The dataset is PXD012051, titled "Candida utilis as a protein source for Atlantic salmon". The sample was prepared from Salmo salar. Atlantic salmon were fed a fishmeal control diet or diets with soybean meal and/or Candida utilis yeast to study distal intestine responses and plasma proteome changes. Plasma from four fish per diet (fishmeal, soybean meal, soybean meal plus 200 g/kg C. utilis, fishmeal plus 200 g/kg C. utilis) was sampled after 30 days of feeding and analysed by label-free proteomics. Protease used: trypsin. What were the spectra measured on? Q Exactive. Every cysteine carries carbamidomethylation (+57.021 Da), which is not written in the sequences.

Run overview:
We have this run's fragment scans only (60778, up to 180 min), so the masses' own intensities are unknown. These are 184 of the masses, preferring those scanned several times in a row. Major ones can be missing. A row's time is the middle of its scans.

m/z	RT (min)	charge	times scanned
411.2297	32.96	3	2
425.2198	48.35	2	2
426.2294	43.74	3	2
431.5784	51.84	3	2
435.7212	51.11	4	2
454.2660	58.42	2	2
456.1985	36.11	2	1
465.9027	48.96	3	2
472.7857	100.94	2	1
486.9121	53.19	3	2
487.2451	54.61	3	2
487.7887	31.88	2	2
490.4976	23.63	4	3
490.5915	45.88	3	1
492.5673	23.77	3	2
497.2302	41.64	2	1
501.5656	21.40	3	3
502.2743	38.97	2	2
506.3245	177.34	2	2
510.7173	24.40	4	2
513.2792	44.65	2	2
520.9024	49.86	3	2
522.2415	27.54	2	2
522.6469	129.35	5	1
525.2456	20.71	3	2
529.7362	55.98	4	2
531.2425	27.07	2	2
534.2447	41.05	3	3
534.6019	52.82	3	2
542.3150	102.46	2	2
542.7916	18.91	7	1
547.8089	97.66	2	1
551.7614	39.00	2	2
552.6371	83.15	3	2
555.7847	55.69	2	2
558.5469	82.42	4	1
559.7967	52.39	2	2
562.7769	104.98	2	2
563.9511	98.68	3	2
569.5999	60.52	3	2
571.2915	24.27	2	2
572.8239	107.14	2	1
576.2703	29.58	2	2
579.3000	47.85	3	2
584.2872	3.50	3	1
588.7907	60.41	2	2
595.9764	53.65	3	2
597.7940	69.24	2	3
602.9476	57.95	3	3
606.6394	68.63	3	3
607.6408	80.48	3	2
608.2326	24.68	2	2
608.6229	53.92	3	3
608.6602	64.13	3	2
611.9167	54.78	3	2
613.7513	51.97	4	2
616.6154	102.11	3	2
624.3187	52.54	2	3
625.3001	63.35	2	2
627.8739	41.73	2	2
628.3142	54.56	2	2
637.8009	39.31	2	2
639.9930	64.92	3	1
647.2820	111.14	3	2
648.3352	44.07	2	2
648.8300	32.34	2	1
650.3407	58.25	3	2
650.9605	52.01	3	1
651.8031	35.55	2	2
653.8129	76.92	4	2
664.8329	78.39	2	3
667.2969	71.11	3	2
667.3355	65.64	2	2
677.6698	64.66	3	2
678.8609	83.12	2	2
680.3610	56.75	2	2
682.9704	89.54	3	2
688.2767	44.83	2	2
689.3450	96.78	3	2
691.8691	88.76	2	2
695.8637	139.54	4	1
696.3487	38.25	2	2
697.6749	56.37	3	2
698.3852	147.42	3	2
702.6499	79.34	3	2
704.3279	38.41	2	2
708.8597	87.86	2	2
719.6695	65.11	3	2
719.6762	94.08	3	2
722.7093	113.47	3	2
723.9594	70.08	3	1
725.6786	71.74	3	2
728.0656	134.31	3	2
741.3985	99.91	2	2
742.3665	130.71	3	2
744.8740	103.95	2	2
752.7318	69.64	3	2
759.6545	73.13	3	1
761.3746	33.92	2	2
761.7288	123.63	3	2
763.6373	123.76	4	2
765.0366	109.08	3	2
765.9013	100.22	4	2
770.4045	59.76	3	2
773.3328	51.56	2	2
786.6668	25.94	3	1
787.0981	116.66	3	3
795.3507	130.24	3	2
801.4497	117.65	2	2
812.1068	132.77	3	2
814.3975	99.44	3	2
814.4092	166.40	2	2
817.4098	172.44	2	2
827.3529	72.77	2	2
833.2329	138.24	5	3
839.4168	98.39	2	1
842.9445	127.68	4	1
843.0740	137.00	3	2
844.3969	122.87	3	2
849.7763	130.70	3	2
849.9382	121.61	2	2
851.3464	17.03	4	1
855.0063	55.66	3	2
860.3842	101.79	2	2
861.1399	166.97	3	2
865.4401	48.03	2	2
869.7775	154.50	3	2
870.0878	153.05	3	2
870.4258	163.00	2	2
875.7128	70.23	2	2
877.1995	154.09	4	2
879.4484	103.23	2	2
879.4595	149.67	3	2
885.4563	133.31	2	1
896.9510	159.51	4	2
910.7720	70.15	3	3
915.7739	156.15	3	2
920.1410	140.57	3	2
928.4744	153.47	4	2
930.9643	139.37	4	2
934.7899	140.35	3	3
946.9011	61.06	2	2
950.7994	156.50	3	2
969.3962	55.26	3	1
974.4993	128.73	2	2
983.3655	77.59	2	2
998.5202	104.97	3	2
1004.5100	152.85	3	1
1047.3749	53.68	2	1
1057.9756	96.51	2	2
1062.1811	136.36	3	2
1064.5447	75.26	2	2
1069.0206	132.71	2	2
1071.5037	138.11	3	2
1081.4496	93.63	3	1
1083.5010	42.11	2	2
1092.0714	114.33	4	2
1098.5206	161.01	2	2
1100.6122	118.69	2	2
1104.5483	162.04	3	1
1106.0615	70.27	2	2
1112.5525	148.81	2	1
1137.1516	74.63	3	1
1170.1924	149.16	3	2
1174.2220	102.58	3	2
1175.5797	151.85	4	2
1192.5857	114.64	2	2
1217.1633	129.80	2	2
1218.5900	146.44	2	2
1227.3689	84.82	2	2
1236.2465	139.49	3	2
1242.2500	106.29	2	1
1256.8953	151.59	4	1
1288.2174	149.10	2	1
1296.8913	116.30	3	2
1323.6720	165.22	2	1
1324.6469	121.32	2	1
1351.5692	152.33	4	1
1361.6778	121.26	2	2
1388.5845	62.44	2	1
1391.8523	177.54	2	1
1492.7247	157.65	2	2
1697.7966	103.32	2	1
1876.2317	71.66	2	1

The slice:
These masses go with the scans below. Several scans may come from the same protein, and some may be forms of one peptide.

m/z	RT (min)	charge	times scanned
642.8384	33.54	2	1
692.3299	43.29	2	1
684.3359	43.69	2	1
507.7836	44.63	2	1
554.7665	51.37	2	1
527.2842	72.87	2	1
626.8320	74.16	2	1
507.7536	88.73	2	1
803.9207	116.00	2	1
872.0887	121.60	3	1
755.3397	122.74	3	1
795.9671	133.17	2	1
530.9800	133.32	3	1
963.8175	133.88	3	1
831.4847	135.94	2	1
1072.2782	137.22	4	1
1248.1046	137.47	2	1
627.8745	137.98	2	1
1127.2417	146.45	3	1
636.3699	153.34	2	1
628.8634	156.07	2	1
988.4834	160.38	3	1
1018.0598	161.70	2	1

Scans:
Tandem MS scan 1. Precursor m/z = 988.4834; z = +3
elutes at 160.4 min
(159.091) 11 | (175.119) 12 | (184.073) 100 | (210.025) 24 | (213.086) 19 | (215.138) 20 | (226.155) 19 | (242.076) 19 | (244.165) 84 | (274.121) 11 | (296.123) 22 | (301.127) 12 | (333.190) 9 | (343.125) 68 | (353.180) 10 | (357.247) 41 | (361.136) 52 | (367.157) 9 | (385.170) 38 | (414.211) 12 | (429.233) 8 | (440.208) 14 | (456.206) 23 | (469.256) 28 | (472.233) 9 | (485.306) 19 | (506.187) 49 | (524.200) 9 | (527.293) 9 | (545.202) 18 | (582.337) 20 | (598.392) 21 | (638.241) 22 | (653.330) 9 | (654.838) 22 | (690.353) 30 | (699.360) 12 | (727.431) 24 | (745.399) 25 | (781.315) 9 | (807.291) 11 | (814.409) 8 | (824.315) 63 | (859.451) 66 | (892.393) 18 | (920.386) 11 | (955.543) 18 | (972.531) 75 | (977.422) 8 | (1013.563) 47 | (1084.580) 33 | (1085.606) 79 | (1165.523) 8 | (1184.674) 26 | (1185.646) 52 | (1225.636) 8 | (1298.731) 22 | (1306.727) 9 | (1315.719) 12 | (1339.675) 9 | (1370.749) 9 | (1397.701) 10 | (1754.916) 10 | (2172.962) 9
Matched peaks: y2+ +PK (244.165); y3+ +L (357.247); y4+ +Q (485.306); y5+ +L (598.392); y6+ +E (727.431); y8+ +EV (955.543); y9+ +E (1084.580); y10+ +T (1185.646); y11+ +L (1298.731); b3+ +(+43.01)-TDT (361.136); b4+ +Y (524.200); b5+ +N (638.241); b6+ +W (824.315); y2-H2O+ (226.155); b2-H2O+ (242.076); b3-H2O+ (343.125); b4-H2O+ (506.187); b6-NH3+ (807.291); b7-NH3+ (920.386); PTGE internal (385.170); NWL internal (414.211); PTGEA internal (456.206); NWLL internal (527.293); W immonium (159.091)
Top hit: (+43.01)-TDTYNWLLCPTGEALTEEVELQLPK
Assignment confidence: very likely, 90%
Other possibilities: none
From: Alpha-2-macroglobulin isoform X2 (LOC106612536, A0ABM3FAW6)

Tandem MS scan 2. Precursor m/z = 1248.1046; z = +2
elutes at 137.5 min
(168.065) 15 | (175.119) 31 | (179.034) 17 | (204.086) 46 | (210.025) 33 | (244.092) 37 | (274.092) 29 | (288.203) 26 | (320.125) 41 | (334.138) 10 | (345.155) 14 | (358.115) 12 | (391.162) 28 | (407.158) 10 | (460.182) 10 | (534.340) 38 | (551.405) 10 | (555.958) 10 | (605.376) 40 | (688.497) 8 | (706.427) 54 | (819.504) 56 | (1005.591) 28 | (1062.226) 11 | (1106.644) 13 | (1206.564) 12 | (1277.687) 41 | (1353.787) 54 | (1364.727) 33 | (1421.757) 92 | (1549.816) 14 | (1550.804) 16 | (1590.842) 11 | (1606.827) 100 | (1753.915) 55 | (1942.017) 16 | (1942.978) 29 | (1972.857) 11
Matched peaks: y1+ +R (175.119); y2+ +L (288.203); y4+ +FV (534.340); y5+ +A (605.376); y6+ +T (706.427); y7+ +L (819.504); y8+ +W (1005.591); y9+ +T (1106.644); y11+ +GN (1277.687); y12+ +S (1364.727); y13+ +G (1421.757); y14+ +Q (1549.816); y15+ +G (1606.827); y16+ +F (1753.915); b3+ +FDG (320.125); b4+ +A (391.162); DGA internal (244.092); DGAY internal (407.158)
Top hit: FDGAYSTFGQGSGNTWLTAFVLR
Assignment confidence: near certain, 99%
Other possibilities: none
From: Alpha-2-macroglobulin isoform X2 (LOC106612536, A0ABM3FAW6)

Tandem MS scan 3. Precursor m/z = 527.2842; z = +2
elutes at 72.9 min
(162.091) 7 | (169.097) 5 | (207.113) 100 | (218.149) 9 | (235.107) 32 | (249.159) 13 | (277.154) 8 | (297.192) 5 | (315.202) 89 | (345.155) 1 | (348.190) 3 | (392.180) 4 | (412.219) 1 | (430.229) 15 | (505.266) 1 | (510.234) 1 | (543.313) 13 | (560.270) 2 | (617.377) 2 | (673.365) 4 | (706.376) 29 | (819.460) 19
Matched peaks: y2+ +AK (218.149); y3+ +P (315.202); y4+ +D (430.229); y5+ +I (543.313); y6+ +Y (706.376); y7+ +I (819.460); b2+ +SF (235.107); b3+ +I (348.190); y3-H2O+ (297.192); y4-H2O+ (412.219); a2+ (207.113); PA internal (169.097); IY-CO internal (249.159); IY internal (277.154); YID internal (392.180); IYID internal (505.266)
Top hit: SFIYIDPAK
Assignment confidence: near certain, 99%
Other possibilities: none
From: Alpha-2-macroglobulin isoform X2 (LOC106612536, A0ABM3FAW6)

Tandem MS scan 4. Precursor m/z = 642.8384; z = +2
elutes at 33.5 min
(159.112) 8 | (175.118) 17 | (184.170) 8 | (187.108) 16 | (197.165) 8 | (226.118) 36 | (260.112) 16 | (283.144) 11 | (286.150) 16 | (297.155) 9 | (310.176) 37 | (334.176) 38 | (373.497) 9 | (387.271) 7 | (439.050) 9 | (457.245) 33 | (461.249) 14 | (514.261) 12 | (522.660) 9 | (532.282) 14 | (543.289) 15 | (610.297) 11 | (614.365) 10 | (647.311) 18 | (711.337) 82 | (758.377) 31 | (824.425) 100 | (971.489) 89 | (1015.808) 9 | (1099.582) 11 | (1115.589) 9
Matched peaks: y1+ +R (175.118); y5+ (610.297); y6+ +T (711.337); y7+ +L (824.425); y8+ +F (971.489); y9+ +K (1099.582); b4+ (461.249); y2-NH3+ (286.150); b3-NH3+ (297.155)
Top hit: ANKFLTSGYQR
Assignment confidence: near certain, 99%
Other possibilities: none
From: Alpha-2-macroglobulin isoform X2 (LOC106612536, A0ABM3FAW6)
Probable second peptide in the scan: ERVEPFVSQAHDTAGQR (3+), giving b4+ (514.261); y5+ (532.282); y6+ (647.311); b6+ (758.377)

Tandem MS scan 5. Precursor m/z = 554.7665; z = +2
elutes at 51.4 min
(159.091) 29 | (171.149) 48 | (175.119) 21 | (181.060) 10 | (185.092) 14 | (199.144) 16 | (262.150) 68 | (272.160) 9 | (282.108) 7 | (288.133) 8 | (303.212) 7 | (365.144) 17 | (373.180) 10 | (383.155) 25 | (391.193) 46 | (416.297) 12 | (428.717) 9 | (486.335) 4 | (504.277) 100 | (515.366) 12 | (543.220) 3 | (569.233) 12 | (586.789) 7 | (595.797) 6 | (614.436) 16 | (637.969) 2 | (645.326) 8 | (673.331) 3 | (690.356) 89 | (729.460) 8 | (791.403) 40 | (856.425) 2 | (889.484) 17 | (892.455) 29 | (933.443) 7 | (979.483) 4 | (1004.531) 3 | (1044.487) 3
Matched peaks: y1+ +R (175.119); y2+ +S (262.150); y3+ +E (391.193); y4+ +L (504.277); y5+ +W (690.356); y6+ +T (791.403); y7+ +T (892.455); y8+ +S (979.483); y3-H2O+ (373.180); y5-NH3+ (673.331); TW internal (288.133); W immonium (159.091)
Top hit: ESTTWLESR
Assignment confidence: near certain, 99%
Other possibilities: none
From: Alpha-2-macroglobulin isoform X2 (LOC106612536, A0ABM3FAW6)
Probable second peptide in the scan: VVTAVEGDCDVVLRK (3+), giving b2+ (199.144); y2+ (303.212); y3+ (416.297); y4+ (515.366); y5+ (614.436); y6+ (729.460)

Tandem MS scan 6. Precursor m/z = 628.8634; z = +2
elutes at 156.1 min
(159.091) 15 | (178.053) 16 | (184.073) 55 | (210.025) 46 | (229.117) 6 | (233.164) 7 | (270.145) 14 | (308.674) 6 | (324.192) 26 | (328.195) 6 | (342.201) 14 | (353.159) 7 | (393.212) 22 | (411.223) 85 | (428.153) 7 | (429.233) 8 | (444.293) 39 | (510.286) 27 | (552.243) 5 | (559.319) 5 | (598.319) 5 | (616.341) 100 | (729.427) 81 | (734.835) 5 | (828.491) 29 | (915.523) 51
Matched peaks: y4+ (444.293); y5+ +D (559.319); y6+ +G (616.341); y6++ (308.674); y7+ +L (729.427); y8+ +V (828.491); y9+ +S (915.523); b2+ +(+27.99)-IS (229.117); b3+ +L (342.201); b4+ +S (429.233); y3-NH3+ (328.195); b3-H2O+ (324.192); b4-H2O+ (411.223); b5-H2O+ (510.286)
Top hit: (+27.99)-ISLSVLGDVLGR
Assignment confidence: very likely, 85%
Other possibilities: none
From: Alpha-2-macroglobulin isoform X2 (LOC106612536, A0ABM3FAW6)

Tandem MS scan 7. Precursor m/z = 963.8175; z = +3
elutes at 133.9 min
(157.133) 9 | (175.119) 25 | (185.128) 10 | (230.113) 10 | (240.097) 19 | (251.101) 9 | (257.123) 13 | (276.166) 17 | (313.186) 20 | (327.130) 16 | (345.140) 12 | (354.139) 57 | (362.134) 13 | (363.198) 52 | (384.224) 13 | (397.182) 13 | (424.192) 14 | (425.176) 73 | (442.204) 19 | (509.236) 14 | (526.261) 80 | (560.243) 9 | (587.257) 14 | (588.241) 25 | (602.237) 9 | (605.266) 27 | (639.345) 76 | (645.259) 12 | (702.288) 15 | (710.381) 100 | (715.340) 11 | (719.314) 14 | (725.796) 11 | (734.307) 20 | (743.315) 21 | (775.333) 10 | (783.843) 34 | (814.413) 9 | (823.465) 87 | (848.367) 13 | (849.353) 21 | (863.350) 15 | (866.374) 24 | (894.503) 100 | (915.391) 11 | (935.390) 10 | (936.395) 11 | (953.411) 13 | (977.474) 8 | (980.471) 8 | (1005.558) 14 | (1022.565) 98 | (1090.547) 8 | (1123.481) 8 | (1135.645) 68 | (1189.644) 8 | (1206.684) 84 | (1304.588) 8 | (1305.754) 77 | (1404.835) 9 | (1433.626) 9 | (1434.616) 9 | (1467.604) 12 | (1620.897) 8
Matched peaks: y1+ +R (175.119); y2+ +T (276.166); y3+ +S (363.198); y4+ +Y (526.261); y5+ +L (639.345); y6+ +A (710.381); y7+ +L (823.465); y8+ +A (894.503); y9+ +Q (1022.565); y10+ +L (1135.645); y11+ +A (1206.684); y12+ +V (1305.754); y15+ +DTV (1620.897); b2+ +QQ (257.123); b4+ +NA (442.204); b5+ +Y (605.266); b7+ +GG (719.314); b8+ +F (866.374); b9+ +S (953.411); y4-NH3+ (509.236); b2-NH3+ (240.097); b3-NH3+ (354.139); b4-H2O+ (424.192); b4-NH3+ (425.176); b5-H2O+ (587.257); b5-NH3+ (588.241); b6-NH3+ (645.259); b7-NH3+ (702.288); b8-H2O+ (848.367); b8-NH3+ (849.353); b9-H2O+ (935.390); b11-H2O+ (1123.481); b14-H2O+ (1467.604); AL-CO internal (157.133); AL internal (185.128); TQ internal (230.113); YS internal (251.101); ALQ internal (313.186); TQD-H2O internal (327.130); TQD internal (345.140); ALQA internal (384.224); b9-H2O+ iso1 (936.395)
Top hit: QQNAYGGFSSTQDTVVALQALALYSTR
Assignment confidence: near certain, 99%
Other possibilities: none
From: Alpha-2-macroglobulin isoform X2 (LOC106612536, A0ABM3FAW6)

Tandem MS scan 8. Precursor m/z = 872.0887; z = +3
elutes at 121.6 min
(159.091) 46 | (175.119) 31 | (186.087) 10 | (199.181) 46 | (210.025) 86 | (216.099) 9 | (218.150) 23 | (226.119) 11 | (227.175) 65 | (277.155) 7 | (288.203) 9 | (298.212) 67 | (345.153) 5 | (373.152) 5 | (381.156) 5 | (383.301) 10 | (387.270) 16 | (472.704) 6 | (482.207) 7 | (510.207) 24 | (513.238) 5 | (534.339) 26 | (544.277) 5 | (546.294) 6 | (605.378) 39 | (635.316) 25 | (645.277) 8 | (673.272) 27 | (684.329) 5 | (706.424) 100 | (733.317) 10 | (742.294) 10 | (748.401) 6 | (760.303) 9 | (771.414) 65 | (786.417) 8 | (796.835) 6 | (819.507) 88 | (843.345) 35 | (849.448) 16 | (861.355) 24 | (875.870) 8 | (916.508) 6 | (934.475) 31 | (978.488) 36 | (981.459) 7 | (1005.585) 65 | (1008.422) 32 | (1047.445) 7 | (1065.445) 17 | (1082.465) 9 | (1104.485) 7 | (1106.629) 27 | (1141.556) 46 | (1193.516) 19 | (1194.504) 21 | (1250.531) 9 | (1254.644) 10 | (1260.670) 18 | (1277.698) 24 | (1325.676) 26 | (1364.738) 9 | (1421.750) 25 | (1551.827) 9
Compared with scan 2, this peptide measures about 119.05 Da heavier. Shared peaks include scan 2's y5+, y6+, y7+, y8+, y9+, y11+, y12+ and y13+. Shifted by that mass: scan 2's b4+ to 510.207 (b5+ here).
Matched peaks: y1+ +R (175.119); y2+ +L (288.203); y3+ +V (387.270); y4+ +F (534.339); y5+ +A (605.378); y6+ +T (706.424); y7+ +L (819.507); y8+ +W (1005.585); y9+ +T (1106.629); y11+ +GN (1277.698); y12+ +S (1364.738); y13+ +G (1421.750); b5+ (510.207); b6+ +Y (673.272); b7+ +S (760.303); b8+ +T (861.355); b9+ +F (1008.422); b10+ +G (1065.445); b12+ +QG (1250.531); y11-NH3+ (1260.670); b7-H2O+ (742.294); b8-H2O+ (843.345); a6+ (645.277); GQ internal (186.087); NT internal (216.099); FD(-18.01)GA internal (373.152); W immonium (159.091)
Top hit: HFD(-18.01)GAYSTFGQGSGNTWLTAFVLR
Assignment confidence: likely, 80%
Other possibilities: none
From: Alpha-2-macroglobulin isoform X2 (LOC106612536, A0ABM3FAW6), if the peptide is right

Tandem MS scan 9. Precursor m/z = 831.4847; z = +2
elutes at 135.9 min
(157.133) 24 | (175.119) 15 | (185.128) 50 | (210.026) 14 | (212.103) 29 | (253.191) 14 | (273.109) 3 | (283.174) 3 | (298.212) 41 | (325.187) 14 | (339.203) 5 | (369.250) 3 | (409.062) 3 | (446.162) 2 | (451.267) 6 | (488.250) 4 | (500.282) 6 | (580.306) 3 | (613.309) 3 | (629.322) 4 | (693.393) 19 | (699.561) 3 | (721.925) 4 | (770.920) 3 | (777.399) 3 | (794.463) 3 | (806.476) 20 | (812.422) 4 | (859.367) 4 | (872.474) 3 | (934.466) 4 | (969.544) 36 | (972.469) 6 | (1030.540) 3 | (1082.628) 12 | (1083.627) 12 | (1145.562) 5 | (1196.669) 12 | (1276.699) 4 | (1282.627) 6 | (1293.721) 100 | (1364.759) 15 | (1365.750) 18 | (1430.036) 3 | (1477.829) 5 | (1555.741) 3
Matched peaks: y1+ +R (175.119); y3+ +YL (451.267); y4+ +E (580.306); y5+ +L (693.393); y6+ +I (806.476); y7+ +Y (969.544); y8+ +I (1082.628); y9+ +N (1196.669); y10+ +P (1293.721); y11+ +A (1364.759); y12+ +L (1477.829); b2+ +AL (185.128); b3+ +L (298.212); b4+ +A (369.250); y10-NH3+ (1276.699); a2+ (157.133); PN internal (212.103); PNI internal (325.187); PNIY internal (488.250); y8+ iso1 (1083.627)
Top hit: ALLAPNIYILEYLR
Assignment confidence: near certain, 99%
Other possibilities: none
From: Alpha-2-macroglobulin isoform X2 (LOC106612536, A0ABM3FAW6)

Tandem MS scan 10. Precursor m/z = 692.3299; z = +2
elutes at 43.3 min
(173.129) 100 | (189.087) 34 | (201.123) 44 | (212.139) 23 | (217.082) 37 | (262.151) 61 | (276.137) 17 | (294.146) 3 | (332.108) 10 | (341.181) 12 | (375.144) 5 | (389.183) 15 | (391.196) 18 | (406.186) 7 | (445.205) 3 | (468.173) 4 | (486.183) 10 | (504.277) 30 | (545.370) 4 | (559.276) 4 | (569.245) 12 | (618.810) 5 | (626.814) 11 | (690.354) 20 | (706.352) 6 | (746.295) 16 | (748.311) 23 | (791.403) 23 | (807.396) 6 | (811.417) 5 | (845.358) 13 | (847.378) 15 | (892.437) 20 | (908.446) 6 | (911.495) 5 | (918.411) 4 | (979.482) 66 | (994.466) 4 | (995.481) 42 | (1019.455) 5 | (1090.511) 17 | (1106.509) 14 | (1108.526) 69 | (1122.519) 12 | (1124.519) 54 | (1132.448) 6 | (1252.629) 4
Against scan 5, the neutral mass is about 275.13 Da heavier. Recurring here: that scan's y2+, y3+, y4+, y5+, y6+ and y8+.
Matched peaks: y2+ +SR (262.151); y3+ +E (391.196); y4+ +L (504.277); y5+ +W (690.354); y6+ +T (791.403); y8+ +ST (979.482); y9+ +E (1108.526); y10++ +K (618.810); b2+ +M(+15.99)K (276.137); b9+ (1122.519); y9-H2O+ (1090.511); b2-CH4SO+ (212.139); b3-CH4SO+ (341.181); TTW internal (389.183)
Top hit: M(+15.99)KESTTWLESR
Assignment confidence: near certain, 99%
Other possibilities: none
From: Alpha-2-macroglobulin isoform X2 (LOC106612536, A0ABM3FAW6)

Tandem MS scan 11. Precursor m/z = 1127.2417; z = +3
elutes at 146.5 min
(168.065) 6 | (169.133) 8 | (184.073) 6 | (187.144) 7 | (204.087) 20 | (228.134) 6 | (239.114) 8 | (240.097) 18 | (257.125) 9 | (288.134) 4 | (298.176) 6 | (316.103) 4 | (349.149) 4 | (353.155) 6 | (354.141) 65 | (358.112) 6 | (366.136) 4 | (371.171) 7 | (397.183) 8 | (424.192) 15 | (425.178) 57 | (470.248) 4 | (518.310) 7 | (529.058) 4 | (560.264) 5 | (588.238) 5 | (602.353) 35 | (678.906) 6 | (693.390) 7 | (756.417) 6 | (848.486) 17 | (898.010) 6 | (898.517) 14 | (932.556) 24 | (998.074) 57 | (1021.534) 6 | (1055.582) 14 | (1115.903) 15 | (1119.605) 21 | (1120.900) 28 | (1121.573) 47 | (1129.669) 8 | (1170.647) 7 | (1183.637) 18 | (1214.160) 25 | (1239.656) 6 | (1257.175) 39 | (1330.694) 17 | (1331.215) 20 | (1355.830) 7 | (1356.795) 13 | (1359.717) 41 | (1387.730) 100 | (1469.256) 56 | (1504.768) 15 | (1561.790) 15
Matched peaks: y13++ (756.417); y15++ +AL (848.486); y16++ +V (898.010); y18++ +TV (998.074); y19++ +D (1055.582); y20++ +Q (1119.605); y23++ +SST (1257.175); y24++ +F (1330.694); y26++ +GG (1387.730); y27++ +Y (1469.256); y28++ +A (1504.768); y29++ +N (1561.790); b2+ +QQ (257.125); b3+ +N (371.171); b2-H2O+ (239.114); b2-NH3+ (240.097); b3-H2O+ (353.155); b3-NH3+ (354.141); b4-H2O+ (424.192); b4-NH3+ (425.178); b5-NH3+ (588.238); precursor-H2O+++ (1120.900); NAY internal (349.149); y16++ iso1 (898.517)
Top hit: QQNAYGGFSSTQDTVVALQALALYSTRVFSR as its M+1 isotope
Assignment confidence: very likely, 90%
Other possibilities: none
From: Alpha-2-macroglobulin isoform X2 (LOC106612536, A0ABM3FAW6)

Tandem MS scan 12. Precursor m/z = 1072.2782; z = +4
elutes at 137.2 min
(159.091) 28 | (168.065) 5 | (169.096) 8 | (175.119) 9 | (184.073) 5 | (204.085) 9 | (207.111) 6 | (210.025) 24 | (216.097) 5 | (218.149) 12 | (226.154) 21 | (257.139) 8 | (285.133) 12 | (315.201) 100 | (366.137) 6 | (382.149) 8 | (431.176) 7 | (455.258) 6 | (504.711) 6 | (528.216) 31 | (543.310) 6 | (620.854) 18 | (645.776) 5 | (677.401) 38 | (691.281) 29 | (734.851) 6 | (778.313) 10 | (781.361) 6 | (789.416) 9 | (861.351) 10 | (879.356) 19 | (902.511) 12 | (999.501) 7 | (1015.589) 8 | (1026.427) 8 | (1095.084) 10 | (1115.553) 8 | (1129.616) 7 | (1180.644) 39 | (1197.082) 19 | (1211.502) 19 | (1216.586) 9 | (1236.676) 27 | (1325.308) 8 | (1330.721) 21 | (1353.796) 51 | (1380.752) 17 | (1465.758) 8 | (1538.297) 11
Compared with scan 3, the neutral mass is about 3232.53 Da heavier. Shared peaks include scan 3's y2+, y3+ and y5+.
Matched peaks: y2+ +AK (218.149); y3+ +P (315.201); y5+ +ID (543.310); y12+ (1380.752); y20++ (1129.616); y22++ +LT (1236.676); y28++ (1538.297); b2+ +HF (285.133); b5+ +DGA (528.216); b6+ +Y (691.281); b7+ +S (778.313); b8+ +T (879.356); b9+ +F (1026.427); b11+ +GQ (1211.502); b3-H2O+ (382.149); b8-H2O+ (861.351); b8-H2O++ (431.176); b9-H2O++ (504.711); a2+ (257.139); PA internal (169.096); QS internal (216.097); W immonium (159.091)
Top hit: HFDGAYSTFGQGSGN(+0.98)TWLTAFVLRSFGKAQSFIYIDPAK
Assignment confidence: likely, 80%
Other possibilities: HFDGAYSTFGQGSGNTWLTAFVLRSFGKAQSFIYIDPAK as its M+1 isotope, long shot, 10%
The extra dalton could be deamidation or an isotope peak.
From: Alpha-2-macroglobulin isoform X2 (LOC106612536, A0ABM3FAW6)

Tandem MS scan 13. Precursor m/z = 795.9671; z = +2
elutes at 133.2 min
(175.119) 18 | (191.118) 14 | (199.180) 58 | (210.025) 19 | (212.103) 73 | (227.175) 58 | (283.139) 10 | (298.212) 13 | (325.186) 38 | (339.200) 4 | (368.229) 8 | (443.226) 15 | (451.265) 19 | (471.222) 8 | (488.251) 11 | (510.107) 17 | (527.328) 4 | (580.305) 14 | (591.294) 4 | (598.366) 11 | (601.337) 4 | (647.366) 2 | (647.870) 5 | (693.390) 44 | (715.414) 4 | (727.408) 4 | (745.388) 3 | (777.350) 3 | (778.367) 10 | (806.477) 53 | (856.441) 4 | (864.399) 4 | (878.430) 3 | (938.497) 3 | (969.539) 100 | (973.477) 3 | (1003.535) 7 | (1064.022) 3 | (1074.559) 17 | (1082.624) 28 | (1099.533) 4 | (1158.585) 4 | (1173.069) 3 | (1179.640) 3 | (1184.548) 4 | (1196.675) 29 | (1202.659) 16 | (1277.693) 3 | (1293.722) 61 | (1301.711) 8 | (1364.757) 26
Relative to scan 9, this peptide measures about 71.04 Da lighter. Shared peaks include that scan's y4+, y5+, y6+, y7+, y8+, y9+, y10+ and y11+. Shifted by that mass: that scan's b3+ to 227.175 (b2+ here), b4+ to 298.212 (b3+ here).
Matched peaks: y1+ +R (175.119); y3+ +YL (451.265); y4+ +E (580.305); y5+ +L (693.390); y6+ +I (806.477); y7+ +Y (969.539); y8+ +I (1082.624); y9+ +N (1196.675); y10+ +P (1293.722); y10++ (647.366); y11+ +A (1364.757); b2+ +LL (227.175); b3+ +A (298.212); y9-NH3+ (1179.640); a2+ (199.180); PN internal (212.103); APN internal (283.139); PNI internal (325.186); PNIY internal (488.251); PNIYI internal (601.337)
Top hit: LLAPNIYILEYLR
Assignment confidence: near certain, 99%
Other possibilities: none
From: Alpha-2-macroglobulin isoform X2 (LOC106612536, A0ABM3FAW6)

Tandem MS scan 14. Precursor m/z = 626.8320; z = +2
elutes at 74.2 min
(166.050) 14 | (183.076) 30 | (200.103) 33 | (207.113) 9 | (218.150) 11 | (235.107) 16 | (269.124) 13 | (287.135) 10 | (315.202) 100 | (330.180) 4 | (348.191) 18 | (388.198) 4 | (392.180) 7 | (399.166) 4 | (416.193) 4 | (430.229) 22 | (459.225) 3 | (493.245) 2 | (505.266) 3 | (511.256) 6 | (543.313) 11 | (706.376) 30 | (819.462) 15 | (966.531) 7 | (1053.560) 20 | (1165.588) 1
Relative to scan 3, this peptide measures about 199.10 Da heavier. Recurring here: scan 3's y2+, y3+, y4+, y5+, y6+ and y7+.
Matched peaks: y2+ +AK (218.150); y3+ +P (315.202); y4+ +D (430.229); y5+ +I (543.313); y6+ +Y (706.376); y7+ +I (819.462); y8+ +F (966.531); y9+ +S (1053.560); b2+ +AQ (200.103); b3+ +S (287.135); b2-NH3+ (183.076); b3-H2O+ (269.124); b4-H2O+ (416.193); SF-CO internal (207.113); SF internal (235.107); SFI-H2O internal (330.180); SFI internal (348.191); YID internal (392.180); IYID internal (505.266); SFIY internal (511.256)
Top hit: AQSFIYIDPAK
Assignment confidence: near certain, 99%
Other possibilities: none
From: Alpha-2-macroglobulin isoform X2 (LOC106612536, A0ABM3FAW6)

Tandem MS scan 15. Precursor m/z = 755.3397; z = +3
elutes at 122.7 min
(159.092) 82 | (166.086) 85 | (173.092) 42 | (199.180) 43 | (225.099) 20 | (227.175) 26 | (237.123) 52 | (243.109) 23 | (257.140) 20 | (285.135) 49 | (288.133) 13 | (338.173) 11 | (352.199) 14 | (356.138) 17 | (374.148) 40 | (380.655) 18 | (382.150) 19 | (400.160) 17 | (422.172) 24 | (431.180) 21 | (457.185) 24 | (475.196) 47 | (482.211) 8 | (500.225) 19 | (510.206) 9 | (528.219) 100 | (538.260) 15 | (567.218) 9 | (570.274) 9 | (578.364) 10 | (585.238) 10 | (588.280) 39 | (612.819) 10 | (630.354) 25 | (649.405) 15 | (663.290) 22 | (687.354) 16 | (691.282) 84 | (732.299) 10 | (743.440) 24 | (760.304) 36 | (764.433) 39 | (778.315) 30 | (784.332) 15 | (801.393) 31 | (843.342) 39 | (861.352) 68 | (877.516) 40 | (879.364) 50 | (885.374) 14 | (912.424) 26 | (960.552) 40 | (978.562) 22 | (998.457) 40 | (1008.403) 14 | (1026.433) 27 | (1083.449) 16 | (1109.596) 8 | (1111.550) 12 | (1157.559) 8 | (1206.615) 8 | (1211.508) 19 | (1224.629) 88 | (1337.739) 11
Matched peaks: y1+ +F (166.086); y2+ +A (237.123); y3+ +T (338.173); b2+ +HF (285.135); b3+ +D (400.160); b4+ +G (457.185); b5+ +A (528.219); b6+ +Y (691.282); b7+ +S (778.315); b8+ +T (879.364); b9+ +F (1026.433); b10+ +G (1083.449); b11+ +Q (1211.508); b3-H2O+ (382.150); b5-H2O+ (510.206); b7-H2O+ (760.304); b7-H2O++ (380.655); b8-H2O+ (861.352); b8-H2O++ (431.180); a2+ (257.140); a5+ (500.225); a6+ (663.290); TA internal (173.092); GQG internal (243.109); TW internal (288.133); W immonium (159.092)
Top hit: HFDGAYSTFGQGSGNTWLTAF
Assignment confidence: near certain, 99%
Other possibilities: none
From: Alpha-2-macroglobulin isoform X2 (LOC106612536, A0ABM3FAW6)

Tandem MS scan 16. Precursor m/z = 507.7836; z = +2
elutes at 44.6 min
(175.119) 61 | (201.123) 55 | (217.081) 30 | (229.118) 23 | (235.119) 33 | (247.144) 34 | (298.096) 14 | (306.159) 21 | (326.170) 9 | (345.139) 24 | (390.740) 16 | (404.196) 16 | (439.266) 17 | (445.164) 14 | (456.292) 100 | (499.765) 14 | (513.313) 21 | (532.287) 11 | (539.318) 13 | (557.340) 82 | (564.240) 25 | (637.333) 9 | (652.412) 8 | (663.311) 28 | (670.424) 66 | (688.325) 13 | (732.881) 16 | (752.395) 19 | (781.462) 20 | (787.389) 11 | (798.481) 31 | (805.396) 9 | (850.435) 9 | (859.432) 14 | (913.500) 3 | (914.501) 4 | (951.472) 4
Matched peaks: y1+ +R (175.119); y4+ +PAI (456.292); y5+ +T (557.340); y6+ +L (670.424); y7+ +Q (798.481); y8+ +D (913.500); b2+ +TD (217.081); b3+ +Q (345.139); y4-NH3+ (439.266); y6-H2O+ (652.412); y7-NH3+ (781.462); y7-H2O++ (390.740)
Top hit: TDQLTPAIR
Assignment confidence: near certain, 99%
Other possibilities: none
From: Alpha-2-macroglobulin isoform X2 (LOC106612536, A0ABM3FAW6)

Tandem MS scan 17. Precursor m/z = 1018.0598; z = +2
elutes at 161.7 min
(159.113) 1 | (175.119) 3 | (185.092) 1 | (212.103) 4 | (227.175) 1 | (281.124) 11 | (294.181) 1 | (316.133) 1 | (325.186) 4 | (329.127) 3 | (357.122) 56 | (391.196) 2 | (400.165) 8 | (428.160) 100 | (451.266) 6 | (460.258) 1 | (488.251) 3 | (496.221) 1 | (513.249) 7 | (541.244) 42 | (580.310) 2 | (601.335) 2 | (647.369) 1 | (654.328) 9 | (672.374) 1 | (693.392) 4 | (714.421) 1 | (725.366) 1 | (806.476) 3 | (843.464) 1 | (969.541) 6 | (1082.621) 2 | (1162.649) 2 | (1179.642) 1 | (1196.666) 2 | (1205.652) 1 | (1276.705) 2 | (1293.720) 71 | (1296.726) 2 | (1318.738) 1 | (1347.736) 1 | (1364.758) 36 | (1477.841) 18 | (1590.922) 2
Relative to scan 9, the neutral mass is about 373.15 Da heavier. Shared peaks include scan 9's y5+, y6+, y7+, y8+, y9+, y10+, y11+ and y12+.
Matched peaks: y1+ +R (175.119); y3+ +YL (451.266); y4+ +E (580.310); y5+ +L (693.392); y6+ +I (806.476); y7+ +Y (969.541); y8+ +I (1082.621); y9+ +N (1196.666); y10+ +P (1293.720); y10++ (647.369); y11+ +A (1364.758); y12+ +L (1477.841); y13+ +L (1590.922); y9-NH3+ (1179.642); y10-NH3+ (1276.705); y11-NH3+ (1347.736); b3-NH3+ (357.122); b4-NH3+ (428.160); b5-NH3+ (541.244); b6-NH3+ (654.328); b7-NH3+ (725.366); PN internal (212.103); LL internal (227.175); PNI internal (325.186); NIY internal (391.196); PNIY internal (488.251); PNIYI internal (601.335); PNIYIL internal (714.421)
Top hit: QNMALLAPNIYILEYLR
Assignment confidence: near certain, 99%
Other possibilities: none
From: Alpha-2-macroglobulin isoform X2 (LOC106612536, A0ABM3FAW6)

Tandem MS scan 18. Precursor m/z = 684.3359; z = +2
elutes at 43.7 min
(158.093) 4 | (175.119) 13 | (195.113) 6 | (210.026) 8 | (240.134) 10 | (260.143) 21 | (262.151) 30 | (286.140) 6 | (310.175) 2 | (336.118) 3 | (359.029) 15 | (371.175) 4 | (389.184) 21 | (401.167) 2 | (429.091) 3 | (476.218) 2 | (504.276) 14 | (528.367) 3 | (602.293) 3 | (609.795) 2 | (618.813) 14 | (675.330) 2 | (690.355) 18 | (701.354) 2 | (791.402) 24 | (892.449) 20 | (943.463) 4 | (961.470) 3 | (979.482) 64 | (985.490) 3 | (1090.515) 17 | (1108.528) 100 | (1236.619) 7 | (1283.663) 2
Compared with scan 10, the neutral mass is about 15.99 Da lighter. The peaks in common include scan 10's y2+, y4+, y5+, y6+, y8+, y9+ and y10++. Shifted by that mass: scan 10's b2+ to 260.143.
Matched peaks: y1+ +R (175.119); y2+ +S (262.151); y4+ +LE (504.276); y5+ +W (690.355); y6+ +T (791.402); y7+ +T (892.449); y8+ +S (979.482); y9+ +E (1108.528); y10+ +K (1236.619); y10++ (618.813); b2+ +MK (260.143); b3+ +E (389.184); b4+ +S (476.218); y1-NH3+ (158.093); y8-H2O+ (961.470); y9-H2O+ (1090.515); b3-H2O+ (371.175); precursor-H2O++ (675.330)
Top hit: MKESTTWLESR
Assignment confidence: near certain, 99%
Other possibilities: none
From: Alpha-2-macroglobulin isoform X2 (LOC106612536, A0ABM3FAW6)

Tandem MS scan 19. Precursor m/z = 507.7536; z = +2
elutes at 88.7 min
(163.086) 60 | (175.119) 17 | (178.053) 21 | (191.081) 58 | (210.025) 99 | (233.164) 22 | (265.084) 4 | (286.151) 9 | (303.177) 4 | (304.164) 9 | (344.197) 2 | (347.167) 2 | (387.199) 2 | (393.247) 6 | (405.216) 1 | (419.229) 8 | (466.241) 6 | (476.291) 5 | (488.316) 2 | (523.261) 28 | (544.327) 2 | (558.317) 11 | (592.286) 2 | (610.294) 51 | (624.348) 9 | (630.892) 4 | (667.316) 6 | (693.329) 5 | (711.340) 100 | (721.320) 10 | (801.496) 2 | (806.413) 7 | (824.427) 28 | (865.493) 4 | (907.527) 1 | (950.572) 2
Compared with scan 4, the neutral mass is about 270.17 Da lighter. The peaks in common include that scan's y1+, y5+, y6+ and y7+. Moved by the same mass: scan 4's b4+ to 191.081 (b1+ here).
Matched peaks: y1+ +R (175.119); y2+ +Q (303.177); y3+ +Y (466.241); y4+ +G (523.261); y5+ +S (610.294); y6+ +T (711.340); y7+ +L (824.427); b1+ +(+43.01)-F (191.081); b2+ +L (304.164); b3+ +T (405.216); y5-H2O+ (592.286); y6-H2O+ (693.329); y6-H2O++ (347.167); y7-H2O+ (806.413); b2-H2O+ (286.151); b3-H2O+ (387.199); a1+ (163.086)
Top hit: (+43.01)-FLTSGYQR
Assignment confidence: very likely, 90%
Other possibilities: none
From: Alpha-2-macroglobulin isoform X2 (LOC106612536, A0ABM3FAW6)

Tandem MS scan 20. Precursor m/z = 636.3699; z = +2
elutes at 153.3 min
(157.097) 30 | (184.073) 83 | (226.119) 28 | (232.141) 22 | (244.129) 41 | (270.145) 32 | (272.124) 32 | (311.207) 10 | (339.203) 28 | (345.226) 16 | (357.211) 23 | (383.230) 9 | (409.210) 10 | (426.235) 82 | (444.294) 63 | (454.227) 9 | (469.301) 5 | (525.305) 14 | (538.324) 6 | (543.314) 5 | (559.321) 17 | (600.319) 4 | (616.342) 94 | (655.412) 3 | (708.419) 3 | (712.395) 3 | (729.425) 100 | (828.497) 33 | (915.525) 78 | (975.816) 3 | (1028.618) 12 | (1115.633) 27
Compared with scan 6, this peptide measures about 15.01 Da heavier. The peaks in common include that scan's y4+, y5+, y6+, y7+, y8+ and y9+. Shifted by that mass: that scan's b2+ to 244.129, b3+ to 357.211.
Matched peaks: y2+ +GR (232.141); y3+ +L (345.226); y4+ +V (444.294); y5+ +D (559.321); y6+ +G (616.342); y7+ +L (729.425); y8+ +V (828.497); y9+ +S (915.525); y10+ +L (1028.618); y11+ +S (1115.633); b1+ +(+43.01)-I (157.097); b2+ +S (244.129); b3+ +L (357.211); b5+ +SV (543.314); y7-NH3+ (712.395); b2-H2O+ (226.119); b3-H2O+ (339.203); b4-H2O+ (426.235); b5-H2O+ (525.305); GDV internal (272.124)
Top hit: (+43.01)-ISLSVLGDVLGR
Assignment confidence: very likely, 90%
Other possibilities: none
From: Alpha-2-macroglobulin isoform X2 (LOC106612536, A0ABM3FAW6)

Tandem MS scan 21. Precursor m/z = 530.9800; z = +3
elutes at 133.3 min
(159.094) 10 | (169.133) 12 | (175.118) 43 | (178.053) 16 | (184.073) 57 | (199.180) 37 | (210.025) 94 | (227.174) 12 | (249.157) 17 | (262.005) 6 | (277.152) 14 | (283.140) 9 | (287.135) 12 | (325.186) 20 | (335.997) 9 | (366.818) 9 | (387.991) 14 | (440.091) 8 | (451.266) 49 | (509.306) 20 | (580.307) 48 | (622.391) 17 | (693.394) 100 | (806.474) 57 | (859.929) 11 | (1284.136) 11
The same neutral mass as scan 13, in a different charge state and at about the same time. Shared peaks include that scan's b2+, y1+, y3+, y4+, y5+ and y6+.
Matched peaks: y1+ +R (175.118); y3+ +YL (451.266); y4+ +E (580.307); y5+ +L (693.394); y6+ +I (806.474); b2+ +LL (227.174); b5+ +APN (509.306); b6+ +I (622.391); a2+ (199.180); IY-CO internal (249.157); IY internal (277.152); APN internal (283.140); PNI internal (325.186)
Top hit: LLAPNIYILEYLR
Assignment confidence: near certain, 99%
Other possibilities: none
From: Alpha-2-macroglobulin isoform X2 (LOC106612536, A0ABM3FAW6)

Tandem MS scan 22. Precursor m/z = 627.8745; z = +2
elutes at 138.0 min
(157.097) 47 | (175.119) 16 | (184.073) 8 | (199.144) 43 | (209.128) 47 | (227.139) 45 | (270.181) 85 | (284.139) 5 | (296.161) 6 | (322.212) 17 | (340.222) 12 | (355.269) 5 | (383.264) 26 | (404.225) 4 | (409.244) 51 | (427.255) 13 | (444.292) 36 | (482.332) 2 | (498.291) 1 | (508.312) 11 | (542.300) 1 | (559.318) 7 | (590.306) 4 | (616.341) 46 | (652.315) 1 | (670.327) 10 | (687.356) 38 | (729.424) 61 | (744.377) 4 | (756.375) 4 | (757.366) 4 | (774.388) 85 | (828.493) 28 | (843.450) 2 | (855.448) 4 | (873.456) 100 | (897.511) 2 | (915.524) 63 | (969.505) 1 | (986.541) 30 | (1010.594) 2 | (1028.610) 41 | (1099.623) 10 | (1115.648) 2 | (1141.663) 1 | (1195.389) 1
Compared with scan 6, this peptide measures about 1.98 Da lighter. Shared peaks include scan 6's y4+, y5+, y6+, y7+, y8+ and y9+. Shifted by that mass: scan 6's b2+ to 227.139, b3+ to 340.222, b4+ to 427.255.
Matched peaks: y1+ +R (175.119); y4+ +VLG (444.292); y5+ +D (559.318); y6+ +G (616.341); y7+ +L (729.424); y8+ +V (828.493); y9+ +S (915.524); y10+ +L (1028.610); y11+ +S (1115.648); b2+ +(+26.02)-IS (227.139); b3+ +L (340.222); b4+ +S (427.255); y9-H2O+ (897.511); y10-H2O+ (1010.594); b2-H2O+ (209.128); b3-H2O+ (322.212); b4-H2O+ (409.244); b5-H2O+ (508.312); a2+ (199.144); VLG internal (270.181)
Top hit: (+26.02)-ISLSVLGDVLGR
Assignment confidence: very likely, 85%
Other possibilities: none
From: Alpha-2-macroglobulin isoform X2 (LOC106612536, A0ABM3FAW6)

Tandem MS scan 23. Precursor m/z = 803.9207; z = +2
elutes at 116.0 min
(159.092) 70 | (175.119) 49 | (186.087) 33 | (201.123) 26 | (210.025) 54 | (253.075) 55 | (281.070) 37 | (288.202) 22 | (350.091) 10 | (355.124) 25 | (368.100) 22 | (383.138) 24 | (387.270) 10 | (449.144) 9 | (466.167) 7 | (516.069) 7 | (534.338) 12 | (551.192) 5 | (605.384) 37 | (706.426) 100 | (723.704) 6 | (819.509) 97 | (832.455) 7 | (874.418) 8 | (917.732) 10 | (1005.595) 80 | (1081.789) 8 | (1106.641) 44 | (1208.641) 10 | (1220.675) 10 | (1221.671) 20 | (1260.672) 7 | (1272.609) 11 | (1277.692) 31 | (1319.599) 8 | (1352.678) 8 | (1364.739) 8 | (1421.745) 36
Compared with scan 2, the neutral mass is about 888.37 Da lighter. The peaks in common include that scan's y5+, y6+, y7+, y8+, y9+, y11+, y12+ and y13+.
Matched peaks: y1+ +R (175.119); y2+ +L (288.202); y3+ +V (387.270); y4+ +F (534.338); y5+ +A (605.384); y6+ +T (706.426); y7+ +L (819.509); y8+ +W (1005.595); y9+ +T (1106.641); y10+ +N (1220.675); y11+ +G (1277.692); y12+ +S (1364.739); y13+ +G (1421.745); b2+ +GQ (186.087); y11-NH3+ (1260.672); W immonium (159.092)
Top hit: GQGSGNTWLTAFVLR
Assignment confidence: near certain, 99%
Other possibilities: none
From: Alpha-2-macroglobulin isoform X2 (LOC106612536, A0ABM3FAW6)

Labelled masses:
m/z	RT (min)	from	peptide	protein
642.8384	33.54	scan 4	ANKFLTSGYQR	Alpha-2-macroglobulin isoform X2 (A0ABM3FAW6)
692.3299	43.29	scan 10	M(+15.99)KESTTWLESR	Alpha-2-macroglobulin isoform X2 (A0ABM3FAW6)
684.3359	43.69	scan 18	MKESTTWLESR	Alpha-2-macroglobulin isoform X2 (A0ABM3FAW6)
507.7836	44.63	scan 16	TDQLTPAIR	Alpha-2-macroglobulin isoform X2 (A0ABM3FAW6)
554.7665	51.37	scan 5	ESTTWLESR	Alpha-2-macroglobulin isoform X2 (A0ABM3FAW6)
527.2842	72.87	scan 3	SFIYIDPAK	Alpha-2-macroglobulin isoform X2 (A0ABM3FAW6)
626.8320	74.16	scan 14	AQSFIYIDPAK	Alpha-2-macroglobulin isoform X2 (A0ABM3FAW6)
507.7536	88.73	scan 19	(+43.01)-FLTSGYQR	Alpha-2-macroglobulin isoform X2 (A0ABM3FAW6)
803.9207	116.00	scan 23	GQGSGNTWLTAFVLR	Alpha-2-macroglobulin isoform X2 (A0ABM3FAW6)
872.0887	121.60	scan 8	HFD(-18.01)GAYSTFGQGSGNTWLTAFVLR (uncertain)	Alpha-2-macroglobulin isoform X2 (A0ABM3FAW6), if the peptide is right
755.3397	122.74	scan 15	HFDGAYSTFGQGSGNTWLTAF	Alpha-2-macroglobulin isoform X2 (A0ABM3FAW6)
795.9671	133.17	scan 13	LLAPNIYILEYLR	Alpha-2-macroglobulin isoform X2 (A0ABM3FAW6)
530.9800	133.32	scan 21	LLAPNIYILEYLR	Alpha-2-macroglobulin isoform X2 (A0ABM3FAW6)
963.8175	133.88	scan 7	QQNAYGGFSSTQDTVVALQALALYSTR	Alpha-2-macroglobulin isoform X2 (A0ABM3FAW6)
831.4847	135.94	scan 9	ALLAPNIYILEYLR	Alpha-2-macroglobulin isoform X2 (A0ABM3FAW6)
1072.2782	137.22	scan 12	HFDGAYSTFGQGSGN(+0.98)TWLTAFVLRSFGKAQSFIYIDPAK (uncertain)	Alpha-2-macroglobulin isoform X2 (A0ABM3FAW6)
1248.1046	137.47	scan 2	FDGAYSTFGQGSGNTWLTAFVLR	Alpha-2-macroglobulin isoform X2 (A0ABM3FAW6)
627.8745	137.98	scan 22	(+26.02)-ISLSVLGDVLGR	Alpha-2-macroglobulin isoform X2 (A0ABM3FAW6)
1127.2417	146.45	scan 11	QQNAYGGFSSTQDTVVALQALALYSTRVFSR as its M+1 isotope	Alpha-2-macroglobulin isoform X2 (A0ABM3FAW6)
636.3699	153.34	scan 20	(+43.01)-ISLSVLGDVLGR	Alpha-2-macroglobulin isoform X2 (A0ABM3FAW6)
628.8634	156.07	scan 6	(+27.99)-ISLSVLGDVLGR	Alpha-2-macroglobulin isoform X2 (A0ABM3FAW6)
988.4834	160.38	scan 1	(+43.01)-TDTYNWLLCPTGEALTEEVELQLPK	Alpha-2-macroglobulin isoform X2 (A0ABM3FAW6)
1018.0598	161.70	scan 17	QNMALLAPNIYILEYLR	Alpha-2-macroglobulin isoform X2 (A0ABM3FAW6)

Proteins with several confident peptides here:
- Scans 1, 2, 3, 4, 5, 6, 7, 9, 10, 11, 12, 13, 14, 15, 16, 17, 18, 19, 20, 21, 22 and 23: 18 peptides of Alpha-2-macroglobulin isoform X2 (LOC106612536, A0ABM3FAW6). These scans cover residues 930-954, 963-974, 992-1008, 1010-1018, 1021-1031, 1037-1086 and 1237-1267 of its 1463 residues. Scan 8 may belong here too.